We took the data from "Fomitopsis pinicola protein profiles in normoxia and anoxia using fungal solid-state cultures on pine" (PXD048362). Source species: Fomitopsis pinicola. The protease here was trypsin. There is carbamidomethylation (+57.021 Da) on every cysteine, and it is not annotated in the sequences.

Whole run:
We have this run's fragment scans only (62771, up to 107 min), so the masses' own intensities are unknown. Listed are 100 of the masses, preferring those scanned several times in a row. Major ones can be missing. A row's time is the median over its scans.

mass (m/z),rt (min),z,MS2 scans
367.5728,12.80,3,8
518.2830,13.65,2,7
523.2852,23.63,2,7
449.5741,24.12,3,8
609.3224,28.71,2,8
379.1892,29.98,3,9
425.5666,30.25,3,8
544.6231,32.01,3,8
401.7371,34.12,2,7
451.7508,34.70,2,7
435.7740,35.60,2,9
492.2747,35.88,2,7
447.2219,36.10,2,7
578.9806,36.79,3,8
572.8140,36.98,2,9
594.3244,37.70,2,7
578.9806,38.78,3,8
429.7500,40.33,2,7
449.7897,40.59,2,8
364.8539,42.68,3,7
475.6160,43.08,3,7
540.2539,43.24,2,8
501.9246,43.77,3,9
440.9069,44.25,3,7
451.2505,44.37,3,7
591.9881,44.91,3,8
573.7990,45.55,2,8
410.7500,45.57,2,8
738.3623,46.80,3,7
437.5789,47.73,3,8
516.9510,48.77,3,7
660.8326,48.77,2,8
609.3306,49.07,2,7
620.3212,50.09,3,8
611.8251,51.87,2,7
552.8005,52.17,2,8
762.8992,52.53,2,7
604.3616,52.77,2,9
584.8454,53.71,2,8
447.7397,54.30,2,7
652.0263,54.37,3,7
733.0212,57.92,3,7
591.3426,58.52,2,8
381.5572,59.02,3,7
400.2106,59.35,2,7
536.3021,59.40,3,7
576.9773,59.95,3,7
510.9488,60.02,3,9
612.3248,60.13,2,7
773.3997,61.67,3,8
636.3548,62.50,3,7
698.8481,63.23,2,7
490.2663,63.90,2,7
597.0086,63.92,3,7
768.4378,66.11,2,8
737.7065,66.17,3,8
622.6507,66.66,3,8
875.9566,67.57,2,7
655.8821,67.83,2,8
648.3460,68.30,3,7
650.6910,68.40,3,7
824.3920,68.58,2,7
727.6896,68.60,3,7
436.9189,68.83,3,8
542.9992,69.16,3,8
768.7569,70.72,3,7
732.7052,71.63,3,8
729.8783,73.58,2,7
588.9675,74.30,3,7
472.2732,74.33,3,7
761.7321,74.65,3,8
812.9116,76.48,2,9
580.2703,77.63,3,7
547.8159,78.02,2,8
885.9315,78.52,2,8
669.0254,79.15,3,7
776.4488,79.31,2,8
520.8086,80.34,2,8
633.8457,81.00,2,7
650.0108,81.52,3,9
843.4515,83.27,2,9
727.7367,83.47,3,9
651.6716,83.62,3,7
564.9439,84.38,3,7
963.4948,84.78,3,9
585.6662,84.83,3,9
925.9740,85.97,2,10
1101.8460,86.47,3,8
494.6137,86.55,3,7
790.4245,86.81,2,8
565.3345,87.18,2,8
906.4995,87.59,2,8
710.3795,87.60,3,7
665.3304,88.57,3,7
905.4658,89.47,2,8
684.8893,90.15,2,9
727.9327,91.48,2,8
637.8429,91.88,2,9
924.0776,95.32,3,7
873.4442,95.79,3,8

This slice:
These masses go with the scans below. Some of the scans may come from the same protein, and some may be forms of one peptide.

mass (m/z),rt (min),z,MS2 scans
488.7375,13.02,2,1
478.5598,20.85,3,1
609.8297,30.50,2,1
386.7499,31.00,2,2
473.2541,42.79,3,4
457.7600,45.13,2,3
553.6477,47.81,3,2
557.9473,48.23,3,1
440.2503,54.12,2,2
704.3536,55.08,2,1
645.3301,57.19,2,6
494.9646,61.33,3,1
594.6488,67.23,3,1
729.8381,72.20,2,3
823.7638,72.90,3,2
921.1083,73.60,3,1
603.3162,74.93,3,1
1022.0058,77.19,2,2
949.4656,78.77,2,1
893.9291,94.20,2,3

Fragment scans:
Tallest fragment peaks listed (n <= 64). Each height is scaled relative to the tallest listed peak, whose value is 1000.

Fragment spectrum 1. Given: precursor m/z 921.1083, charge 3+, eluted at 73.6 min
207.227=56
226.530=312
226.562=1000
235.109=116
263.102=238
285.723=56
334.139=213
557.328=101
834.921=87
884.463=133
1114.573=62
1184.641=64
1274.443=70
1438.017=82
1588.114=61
Top hit: DFAAESNCVVANLDADAAQNKPLAEK
Certainty: probable, 90%
Protein: protein disulfide-isomerase (FOMPIDRAFT_1051692, S8FIU2, Fomitopsis schrenkii)
Peak labels: b2+ (263.102); b3+ (334.139); y17++ (884.463); a2+ (235.109); y5+ (557.328)

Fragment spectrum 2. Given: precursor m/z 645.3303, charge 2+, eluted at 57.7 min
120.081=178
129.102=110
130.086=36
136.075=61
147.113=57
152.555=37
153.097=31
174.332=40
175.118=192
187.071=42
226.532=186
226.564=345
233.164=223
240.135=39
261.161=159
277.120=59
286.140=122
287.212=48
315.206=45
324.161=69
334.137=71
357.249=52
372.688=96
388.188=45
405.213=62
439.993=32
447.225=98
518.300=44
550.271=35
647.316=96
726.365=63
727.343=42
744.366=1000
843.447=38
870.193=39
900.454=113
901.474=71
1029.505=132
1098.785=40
Top hit: LFEGVPPPYDR
Certainty: secure, 99%
Protein: 60S ribosomal protein L13a (FOMPIDRAFT_1022092, S8G0M7, Fomitopsis schrenkii)
Peak labels: y6+ (744.366); a2+ (233.164); y1+ (175.118); imm F (120.081); b2+ (261.161); y9+ (1029.505); int EGV (286.140); y8+ (900.454); b4+ (447.225); y6++ (372.688); y5+ (647.316); int FEG (334.137); y5++ (324.161); y6-H2O+ (726.365); imm Y (136.075); int FE (277.120); y6-NH3+ (727.343); int EG (187.071); y7+ (843.447); y4+ (550.271)

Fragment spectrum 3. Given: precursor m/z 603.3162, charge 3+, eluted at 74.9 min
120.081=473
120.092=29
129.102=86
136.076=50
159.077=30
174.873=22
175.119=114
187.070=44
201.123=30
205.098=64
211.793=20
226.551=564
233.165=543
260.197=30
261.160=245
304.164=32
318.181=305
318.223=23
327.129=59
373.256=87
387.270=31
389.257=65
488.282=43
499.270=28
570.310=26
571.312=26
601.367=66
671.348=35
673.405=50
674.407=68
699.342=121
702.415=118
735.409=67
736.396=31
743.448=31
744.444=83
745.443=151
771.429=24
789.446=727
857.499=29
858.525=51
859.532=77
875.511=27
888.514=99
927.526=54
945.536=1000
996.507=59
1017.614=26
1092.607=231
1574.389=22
Top hit: RVGADAEIGGFGGVFDLK
Certainty: probable, 90%
Protein: ATP-grasp domain-containing protein (FOMPIDRAFT_50734, S8EG10, Fomitopsis schrenkii)
Peak labels: b2-NH3++ (120.081); b7+ (699.342); y1-H2O+ (129.102); y7+ (735.409); y10+ (996.507); a7+ (671.348); y2+ (260.197); b5+ (499.270); b6+ (570.310)
Further peaks fit a co-eluting peptide: IFGVSTLDVVR (2+, m/z 603.35): y1+ (175.119); b2+ (261.160); b3+ (318.181); y3+ (373.256); y4+ (488.282); y5+ (601.367); y6+ (702.415); y7+ (789.446); y8+ (888.514); y9+ (945.536); y10+ (1092.607)

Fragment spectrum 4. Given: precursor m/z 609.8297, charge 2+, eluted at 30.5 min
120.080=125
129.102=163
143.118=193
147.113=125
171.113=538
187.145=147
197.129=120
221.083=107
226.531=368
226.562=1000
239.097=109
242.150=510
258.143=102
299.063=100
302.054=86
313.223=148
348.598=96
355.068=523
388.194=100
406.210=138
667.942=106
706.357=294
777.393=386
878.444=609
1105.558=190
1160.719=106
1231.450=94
Top hit: IGAVTAGSGVQMK
Certainty: secure, 99%
Protein: ATP-grasp domain-containing protein (FOMPIDRAFT_50734, S8EG10, Fomitopsis schrenkii)
Peak labels: y9+ (878.444); b2+ (171.113); b3+ (242.150); y8+ (777.393); y7+ (706.357); a2+ (143.118); y12+ (1105.558); y1-H2O+ (129.102); y3+ (406.210); y1+ (147.113)

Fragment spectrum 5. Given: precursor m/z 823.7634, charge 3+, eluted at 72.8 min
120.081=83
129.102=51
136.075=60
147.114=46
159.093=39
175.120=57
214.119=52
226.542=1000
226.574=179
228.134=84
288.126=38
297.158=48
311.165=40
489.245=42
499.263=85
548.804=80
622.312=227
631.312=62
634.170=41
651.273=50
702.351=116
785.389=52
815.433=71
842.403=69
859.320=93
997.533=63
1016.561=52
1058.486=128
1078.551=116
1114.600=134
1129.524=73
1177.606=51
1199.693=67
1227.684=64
Top hit: VNTRPGFGVSVILASEGYPGSYAK
Certainty: probable, 90%
Protein: ATP-grasp domain-containing protein (FOMPIDRAFT_50734, S8EG10, Fomitopsis schrenkii)
Peak labels: y6+ (622.312); b11+ (1114.600); y10+ (1058.486); b10-H2O++ (499.263); imm F (120.081); b11-H2O++ (548.804); y11+ (1129.524); y8+ (842.403); a12+ (1199.693); b12+ (1227.684); b10-H2O+ (997.533); imm Y (136.075); b2+ (214.119); y7+ (785.389); y1-H2O+ (129.102); b3-H2O+ (297.158); y1+ (147.114)

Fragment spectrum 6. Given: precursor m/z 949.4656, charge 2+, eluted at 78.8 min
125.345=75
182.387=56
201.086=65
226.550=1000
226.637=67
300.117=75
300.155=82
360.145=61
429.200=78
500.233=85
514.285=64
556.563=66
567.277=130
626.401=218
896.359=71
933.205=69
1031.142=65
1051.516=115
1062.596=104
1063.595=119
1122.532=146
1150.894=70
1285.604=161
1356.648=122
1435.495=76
Top hit: EALDLAYAGVDNVSFEGK
Certainty: probable, 90%
Protein: ATP-grasp domain-containing protein (FOMPIDRAFT_50734, S8EG10, Fomitopsis schrenkii)
Peak labels: y12+ (1285.604); y11+ (1122.532); y5+ (567.277); y13+ (1356.648); y10+ (1051.516); int ALD (300.155); b4+ (429.200); b2+ (201.086)

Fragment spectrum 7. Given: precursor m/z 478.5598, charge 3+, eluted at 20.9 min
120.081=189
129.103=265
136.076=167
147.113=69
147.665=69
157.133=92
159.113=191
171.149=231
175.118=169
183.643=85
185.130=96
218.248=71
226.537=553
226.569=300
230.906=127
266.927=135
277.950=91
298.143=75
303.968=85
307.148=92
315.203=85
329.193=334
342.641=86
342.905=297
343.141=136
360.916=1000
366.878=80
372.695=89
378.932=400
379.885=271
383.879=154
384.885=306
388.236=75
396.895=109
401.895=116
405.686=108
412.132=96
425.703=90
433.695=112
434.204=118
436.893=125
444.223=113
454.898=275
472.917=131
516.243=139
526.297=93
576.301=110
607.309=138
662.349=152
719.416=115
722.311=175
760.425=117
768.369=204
Top hit: GNKDTPVDYDGPR
Certainty: secure, 99%
Protein: protein disulfide-isomerase (FOMPIDRAFT_1051692, S8FIU2, Fomitopsis schrenkii)
Peak labels: y3+ (329.193); y6+ (722.311); y1+ (175.118); imm Y (136.076); b5+ (516.243); y4+ (444.223); b8-NH3++ (405.686); b6++ (307.148); b6-H2O++ (298.143)

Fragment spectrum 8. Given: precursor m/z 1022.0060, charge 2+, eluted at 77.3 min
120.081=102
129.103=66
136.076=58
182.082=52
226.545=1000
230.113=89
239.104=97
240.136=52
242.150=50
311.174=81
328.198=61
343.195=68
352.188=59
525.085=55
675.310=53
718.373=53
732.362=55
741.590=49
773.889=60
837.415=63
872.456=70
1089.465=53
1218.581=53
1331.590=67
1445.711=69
Top hit: QKAVADTASSFENLTQLGY
Certainty: probable, 90%
Protein: 60S ribosomal protein L13a (FOMPIDRAFT_1022092, S8G0M7, Fomitopsis schrenkii)
Peak labels: imm F (120.081); y2+ (239.104); b3-NH3+ (311.174); b9+ (872.456); b14-NH3+ (1445.711); b16-H2O++ (837.415); b3+ (328.198); y3+ (352.188); imm Y (136.076); b13++ (675.310); b12-NH3+ (1218.581); b2-NH3+ (240.136); y1+ (182.082); int AVA (242.150)

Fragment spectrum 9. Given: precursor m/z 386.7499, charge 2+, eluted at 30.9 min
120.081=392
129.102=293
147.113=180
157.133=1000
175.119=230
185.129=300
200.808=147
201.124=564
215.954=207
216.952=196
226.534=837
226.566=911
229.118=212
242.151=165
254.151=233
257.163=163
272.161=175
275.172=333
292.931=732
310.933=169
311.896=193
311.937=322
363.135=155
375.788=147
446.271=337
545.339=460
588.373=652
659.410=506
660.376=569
Top hit: LASLLQK
Certainty: probable, 95%
Protein: protein disulfide-isomerase (FOMPIDRAFT_1051692, S8FIU2, Fomitopsis schrenkii)
Peak labels: a2+ (157.133); y5+ (588.373); y6+ (659.410); y2+ (275.172); b2+ (185.129); y1-H2O+ (129.102); b3-H2O+ (254.151); y1+ (147.113); b3+ (272.161); y2-H2O+ (257.163)

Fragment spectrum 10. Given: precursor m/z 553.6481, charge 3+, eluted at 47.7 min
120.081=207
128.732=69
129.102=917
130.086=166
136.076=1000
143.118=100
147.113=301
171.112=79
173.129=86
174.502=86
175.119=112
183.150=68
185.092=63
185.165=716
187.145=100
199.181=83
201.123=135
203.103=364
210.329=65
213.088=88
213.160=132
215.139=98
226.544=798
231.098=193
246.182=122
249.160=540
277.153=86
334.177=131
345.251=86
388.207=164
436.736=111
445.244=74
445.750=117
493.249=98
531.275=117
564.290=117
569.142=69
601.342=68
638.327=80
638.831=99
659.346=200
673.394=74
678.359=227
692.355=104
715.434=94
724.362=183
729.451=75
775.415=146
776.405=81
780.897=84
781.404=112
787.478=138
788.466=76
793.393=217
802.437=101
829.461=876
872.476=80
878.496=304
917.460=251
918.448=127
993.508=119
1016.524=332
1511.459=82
Top hit: LKLFEGVPPPYDRK
Certainty: favoured, 65%
Protein: 60S ribosomal protein L13a (FOMPIDRAFT_1022092, S8G0M7, Fomitopsis schrenkii), if the peptide is right
Peak labels: imm Y (136.076); y1-H2O+ (129.102); y1+ (147.113); y5+ (678.359); imm F (120.081); y1-NH3+ (130.086); y6++ (388.207); y6+ (775.415); b7+ (787.478); y7++ (436.736); y7+ (872.476)

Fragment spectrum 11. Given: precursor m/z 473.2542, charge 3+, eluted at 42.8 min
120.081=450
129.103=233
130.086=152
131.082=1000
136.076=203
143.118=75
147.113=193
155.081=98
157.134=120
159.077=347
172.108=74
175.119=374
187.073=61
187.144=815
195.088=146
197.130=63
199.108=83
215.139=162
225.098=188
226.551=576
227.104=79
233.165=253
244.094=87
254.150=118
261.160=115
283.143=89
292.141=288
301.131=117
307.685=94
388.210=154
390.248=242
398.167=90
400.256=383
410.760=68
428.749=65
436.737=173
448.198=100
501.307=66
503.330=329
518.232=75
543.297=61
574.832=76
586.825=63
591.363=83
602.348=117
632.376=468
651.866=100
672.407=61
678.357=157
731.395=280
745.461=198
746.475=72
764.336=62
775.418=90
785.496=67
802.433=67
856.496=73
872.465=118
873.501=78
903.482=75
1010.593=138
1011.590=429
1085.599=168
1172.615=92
Compared with scan 2, the neutral mass is about 128.09 Da heavier. Recurring here: scan 2's b2+. Shifted by that mass, divided by the ion's charge: scan 2's y4+ to 678.357 (y5+ here), y5+ to 775.418 (y6+ here), y5++ to 388.210 (y6++ here), y6+ to 872.465 (y7+ here), y6++ to 436.737 (y7++ here).
Top hit: LFEGVPPPYDRK
Certainty: probable, 90%
Protein: 60S ribosomal protein L13a (FOMPIDRAFT_1022092, S8G0M7, Fomitopsis schrenkii)
Peak labels: imm F (120.081); a2+ (233.165); y1-H2O+ (129.103); imm Y (136.076); y1+ (147.113); y7++ (436.737); y5+ (678.357); y6++ (388.210); y1-NH3+ (130.086); y7+ (872.465); b2+ (261.160); y6+ (775.418)

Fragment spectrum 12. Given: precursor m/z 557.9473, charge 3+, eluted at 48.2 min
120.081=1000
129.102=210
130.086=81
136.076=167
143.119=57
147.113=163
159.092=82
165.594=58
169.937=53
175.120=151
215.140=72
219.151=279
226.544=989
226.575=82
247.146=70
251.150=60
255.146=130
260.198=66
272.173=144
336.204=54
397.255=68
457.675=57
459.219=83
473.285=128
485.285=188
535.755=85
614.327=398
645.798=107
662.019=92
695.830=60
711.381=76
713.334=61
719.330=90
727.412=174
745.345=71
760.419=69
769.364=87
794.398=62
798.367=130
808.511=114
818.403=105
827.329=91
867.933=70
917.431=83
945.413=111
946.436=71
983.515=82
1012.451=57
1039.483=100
Top hit: GMSHITGGGFIENVPR
Certainty: probable, 90%
Protein: ATP-grasp domain-containing protein (FOMPIDRAFT_50734, S8EG10, Fomitopsis schrenkii)
Peak labels: imm F (120.081); y5+ (614.327); y4+ (485.285); y6+ (727.412); y1+ (175.120); y2+ (272.173); y2-NH3+ (255.146)

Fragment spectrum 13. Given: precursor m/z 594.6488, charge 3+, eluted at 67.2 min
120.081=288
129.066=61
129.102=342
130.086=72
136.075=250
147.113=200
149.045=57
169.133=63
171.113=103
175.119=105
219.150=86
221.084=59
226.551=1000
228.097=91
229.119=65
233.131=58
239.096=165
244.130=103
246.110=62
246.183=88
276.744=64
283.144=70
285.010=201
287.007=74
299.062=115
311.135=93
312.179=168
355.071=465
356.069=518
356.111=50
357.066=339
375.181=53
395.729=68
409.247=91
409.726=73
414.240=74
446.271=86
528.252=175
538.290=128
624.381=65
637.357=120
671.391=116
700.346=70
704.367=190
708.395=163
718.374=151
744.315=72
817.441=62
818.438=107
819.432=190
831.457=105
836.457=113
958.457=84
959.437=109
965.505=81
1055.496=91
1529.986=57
Top hit: VFKAEEIEQAVEYVK
Certainty: secure, 99%
Protein: ATP-grasp domain-containing protein (FOMPIDRAFT_50734, S8EG10, Fomitopsis schrenkii)
Peak labels: y1-H2O+ (129.102); imm F (120.081); imm Y (136.075); y1+ (147.113); b6+ (704.367); y7-NH3+ (819.432); y6+ (708.395); y4+ (538.290); y5+ (637.357); y7+ (836.457); y7-H2O+ (818.438); y3+ (409.247); y2+ (246.183); b4+ (446.271); a2+ (219.150); y8+ (965.505); y7-H2O++ (409.726); y1-NH3+ (130.086); b7+ (817.441)

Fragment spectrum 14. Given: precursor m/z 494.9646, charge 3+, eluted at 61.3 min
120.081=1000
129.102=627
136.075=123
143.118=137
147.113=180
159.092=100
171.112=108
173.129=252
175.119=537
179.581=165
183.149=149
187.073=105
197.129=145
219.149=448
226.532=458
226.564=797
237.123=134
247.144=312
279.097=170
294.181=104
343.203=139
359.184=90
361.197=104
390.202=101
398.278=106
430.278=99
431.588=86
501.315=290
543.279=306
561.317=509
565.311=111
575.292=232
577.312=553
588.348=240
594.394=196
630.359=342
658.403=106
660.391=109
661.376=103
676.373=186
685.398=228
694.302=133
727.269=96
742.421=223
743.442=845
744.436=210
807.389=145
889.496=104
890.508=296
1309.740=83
Top hit: KVGIPVFGPSALAAR
Certainty: secure, 99%
Protein: ATP-grasp domain-containing protein (FOMPIDRAFT_50734, S8EG10, Fomitopsis schrenkii)
Peak labels: imm F (120.081); y1+ (175.119); y5+ (501.315); y6+ (588.348); y7+ (685.398); y8+ (742.421); b6+ (594.394); y7++ (343.203); b4+ (398.278); y9+ (889.496); y4+ (430.278)

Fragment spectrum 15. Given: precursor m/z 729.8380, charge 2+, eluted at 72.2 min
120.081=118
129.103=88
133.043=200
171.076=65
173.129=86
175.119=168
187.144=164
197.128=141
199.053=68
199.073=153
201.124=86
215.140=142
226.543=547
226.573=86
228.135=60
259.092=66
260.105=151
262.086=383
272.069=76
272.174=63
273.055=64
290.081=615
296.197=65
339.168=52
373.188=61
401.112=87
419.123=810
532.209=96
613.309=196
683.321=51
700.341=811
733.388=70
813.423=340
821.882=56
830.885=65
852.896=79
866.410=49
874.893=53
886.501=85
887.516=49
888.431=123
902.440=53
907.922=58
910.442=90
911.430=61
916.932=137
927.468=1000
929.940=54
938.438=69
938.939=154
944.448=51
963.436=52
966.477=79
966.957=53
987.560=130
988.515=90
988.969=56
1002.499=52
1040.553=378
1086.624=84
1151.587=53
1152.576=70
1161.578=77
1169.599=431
Top hit: CEEINISGSFFR
Certainty: secure, 99%
Protein: 60S ribosomal protein L13a (FOMPIDRAFT_1022092, S8G0M7, Fomitopsis schrenkii)
Peak labels: y8+ (927.468); y6+ (700.341); b3+ (419.123); b2+ (290.081); y10+ (1169.599); a2+ (262.086); y9+ (1040.553); y7+ (813.423); a1+ (133.043); y5+ (613.309); y1+ (175.119); imm F (120.081); b4+ (532.209); y8-NH3+ (910.442); b3-H2O+ (401.112); int IS (201.124); int IS-CO (173.129); b2-H2O+ (272.069); y10-NH3+ (1152.576); int EE (259.092); int IN (228.135); y10-H2O+ (1151.587)

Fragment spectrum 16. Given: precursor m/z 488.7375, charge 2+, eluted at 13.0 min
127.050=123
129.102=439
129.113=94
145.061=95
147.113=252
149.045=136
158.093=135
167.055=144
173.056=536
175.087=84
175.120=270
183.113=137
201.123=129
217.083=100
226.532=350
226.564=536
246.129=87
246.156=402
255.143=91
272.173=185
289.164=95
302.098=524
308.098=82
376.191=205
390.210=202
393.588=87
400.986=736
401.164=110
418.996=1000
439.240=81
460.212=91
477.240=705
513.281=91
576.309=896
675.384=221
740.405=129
Top hit: GDEVVTSGGR
Certainty: secure, 99%
Protein: ATP-grasp domain-containing protein (FOMPIDRAFT_50734, S8EG10, Fomitopsis schrenkii)
Peak labels: y6+ (576.309); y5+ (477.240); b2+ (173.056); b3+ (302.098); y1+ (175.120); y7+ (675.384); y4+ (376.191); int VT-H2O (183.113); y1-NH3+ (158.093); int VT (201.123); b4+ (401.164); a2+ (145.061); y3+ (289.164); imm R (129.113); y5-NH3+ (460.212)

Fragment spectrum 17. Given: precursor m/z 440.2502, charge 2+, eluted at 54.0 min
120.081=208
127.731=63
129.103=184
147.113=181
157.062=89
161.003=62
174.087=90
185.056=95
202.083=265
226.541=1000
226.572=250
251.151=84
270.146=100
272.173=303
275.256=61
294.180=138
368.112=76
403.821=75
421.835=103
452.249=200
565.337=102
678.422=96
Top hit: SNILSAFK
Certainty: secure, 99%
Protein: protein disulfide-isomerase (FOMPIDRAFT_1051692, S8FIU2, Fomitopsis schrenkii)
Peak labels: b2+ (202.083); imm F (120.081); y4+ (452.249); y1-H2O+ (129.103); y1+ (147.113); y2+ (294.180); y5+ (565.337); y6+ (678.422); b2-NH3+ (185.056); a2+ (174.087)

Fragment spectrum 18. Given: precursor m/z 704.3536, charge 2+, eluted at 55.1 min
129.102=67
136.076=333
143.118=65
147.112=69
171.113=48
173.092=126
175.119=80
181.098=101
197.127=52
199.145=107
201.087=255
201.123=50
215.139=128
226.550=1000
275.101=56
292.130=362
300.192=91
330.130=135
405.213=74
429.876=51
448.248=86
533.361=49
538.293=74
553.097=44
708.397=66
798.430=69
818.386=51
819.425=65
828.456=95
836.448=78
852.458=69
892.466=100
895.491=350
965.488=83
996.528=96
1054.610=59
Compared with scan 13, the neutral mass is about 374.23 Da lighter. The peaks in common include scan 13's y1+, y4+, y6+, y7+ and y8+. Moved by the same mass: scan 13's b6+ to 330.130 (b3+ here).
Top hit: AEEIEQAVEYVK
Certainty: secure, 99%
Protein: ATP-grasp domain-containing protein (FOMPIDRAFT_50734, S8EG10, Fomitopsis schrenkii)
Peak labels: imm Y (136.076); b2+ (201.087); b3+ (330.130); a2+ (173.092); y8+ (965.488); y7+ (836.448); y4+ (538.293); y1+ (147.112); y1-H2O+ (129.102); y6+ (708.397); y7-NH3+ (819.425)

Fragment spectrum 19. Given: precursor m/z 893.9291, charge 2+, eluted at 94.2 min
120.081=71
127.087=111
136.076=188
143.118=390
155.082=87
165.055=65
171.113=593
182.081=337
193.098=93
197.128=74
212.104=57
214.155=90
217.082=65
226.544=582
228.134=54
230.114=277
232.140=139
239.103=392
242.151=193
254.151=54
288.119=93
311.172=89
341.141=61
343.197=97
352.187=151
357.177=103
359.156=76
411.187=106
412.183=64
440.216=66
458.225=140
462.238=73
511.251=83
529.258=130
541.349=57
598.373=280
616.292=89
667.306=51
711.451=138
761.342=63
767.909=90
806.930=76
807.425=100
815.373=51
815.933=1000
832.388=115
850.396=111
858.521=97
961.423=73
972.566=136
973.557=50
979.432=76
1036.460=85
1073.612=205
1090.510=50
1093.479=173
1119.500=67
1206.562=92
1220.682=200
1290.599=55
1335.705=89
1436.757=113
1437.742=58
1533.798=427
Compared with scan 8, the neutral mass is about 256.15 Da lighter. Recurring here: scan 8's y1+, y2+ and y3+. Shifted by that mass: scan 8's b9+ to 616.292 (b7+ here).
Top hit: AVADTASSFENLTQLGY
Certainty: secure, 99%
Protein: 60S ribosomal protein L13a (FOMPIDRAFT_1022092, S8G0M7, Fomitopsis schrenkii)
Peak labels: b2+ (171.113); y2+ (239.103); a2+ (143.118); y1+ (182.081); b3+ (242.151); imm Y (136.076); b11+ (1093.479); y3+ (352.187); b5+ (458.225); b6+ (529.258); b9-H2O+ (832.388); b9+ (850.396); b4+ (357.177); int LTQ (343.197); int ADT (288.119); b12+ (1206.562); a3+ (214.155); b7+ (616.292); b6-H2O+ (511.251); int ADTA (359.156); b10+ (979.432); b10-H2O+ (961.423); y4-H2O+ (462.238); imm F (120.081); b5-H2O+ (440.216); b13-NH3+ (1290.599)

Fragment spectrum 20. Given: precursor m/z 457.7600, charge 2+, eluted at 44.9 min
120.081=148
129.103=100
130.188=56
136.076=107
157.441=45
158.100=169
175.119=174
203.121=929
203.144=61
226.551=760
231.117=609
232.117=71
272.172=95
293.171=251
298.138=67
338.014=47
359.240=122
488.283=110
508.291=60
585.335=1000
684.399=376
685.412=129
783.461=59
Top hit: MVVPEALR
Certainty: secure, 99%
Protein: 60S ribosomal protein L13a (FOMPIDRAFT_1022092, S8G0M7, Fomitopsis schrenkii)
Peak labels: y5+ (585.335); a2+ (203.121); b2+ (231.117); y6+ (684.399); y5++ (293.171); y1+ (175.119); y3+ (359.240); y4+ (488.283); int PEA (298.138)

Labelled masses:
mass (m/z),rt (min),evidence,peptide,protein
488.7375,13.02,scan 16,GDEVVTSGGR,ATP-grasp domain-containing protein (S8EG10)
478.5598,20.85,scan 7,GNKDTPVDYDGPR,protein disulfide-isomerase (S8FIU2)
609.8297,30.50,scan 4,IGAVTAGSGVQMK,ATP-grasp domain-containing protein (S8EG10)
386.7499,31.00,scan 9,LASLLQK,protein disulfide-isomerase (S8FIU2)
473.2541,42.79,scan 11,LFEGVPPPYDRK,60S ribosomal protein L13a (S8G0M7)
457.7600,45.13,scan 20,MVVPEALR,60S ribosomal protein L13a (S8G0M7)
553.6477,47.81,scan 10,LKLFEGVPPPYDRK (uncertain),"60S ribosomal protein L13a (S8G0M7), if the peptide is right"
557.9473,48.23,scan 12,GMSHITGGGFIENVPR,ATP-grasp domain-containing protein (S8EG10)
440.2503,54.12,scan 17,SNILSAFK,protein disulfide-isomerase (S8FIU2)
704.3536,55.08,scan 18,AEEIEQAVEYVK,ATP-grasp domain-containing protein (S8EG10)
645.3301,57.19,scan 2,LFEGVPPPYDR,60S ribosomal protein L13a (S8G0M7)
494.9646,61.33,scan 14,KVGIPVFGPSALAAR,ATP-grasp domain-containing protein (S8EG10)
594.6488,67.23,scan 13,VFKAEEIEQAVEYVK,ATP-grasp domain-containing protein (S8EG10)
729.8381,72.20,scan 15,CEEINISGSFFR,60S ribosomal protein L13a (S8G0M7)
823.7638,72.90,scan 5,VNTRPGFGVSVILASEGYPGSYAK,ATP-grasp domain-containing protein (S8EG10)
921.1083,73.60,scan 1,DFAAESNCVVANLDADAAQNKPLAEK,protein disulfide-isomerase (S8FIU2)
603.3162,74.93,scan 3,RVGADAEIGGFGGVFDLK,ATP-grasp domain-containing protein (S8EG10)
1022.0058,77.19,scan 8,QKAVADTASSFENLTQLGY,60S ribosomal protein L13a (S8G0M7)
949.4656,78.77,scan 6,EALDLAYAGVDNVSFEGK,ATP-grasp domain-containing protein (S8EG10)
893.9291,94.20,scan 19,AVADTASSFENLTQLGY,60S ribosomal protein L13a (S8G0M7)

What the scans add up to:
- Scans 1, 7, 9 and 17: 4 peptides of protein disulfide-isomerase (FOMPIDRAFT_1051692, S8FIU2, Fomitopsis schrenkii). These scans cover residues 187-212, 227-239, 330-336 and 351-358 of its 371 residues.
- Scans 2, 8, 11, 15, 19 and 20: 6 peptides of 60S ribosomal protein L13a (FOMPIDRAFT_1022092, S8G0M7, Fomitopsis schrenkii). These scans cover residues 40-51, 107-118, 121-128 and 182-200 of its 200 residues. Scan 10 may belong here too.
- Scans 3, 4, 5, 6, 12, 13, 14, 16 and 18: 9 peptides of ATP-grasp domain-containing protein (FOMPIDRAFT_50734, S8EG10, Fomitopsis schrenkii). These scans cover residues 88-102, 126-140, 329-352, 376-385, 398-415, 463-480, 675-690 and 762-774 of its 781 residues.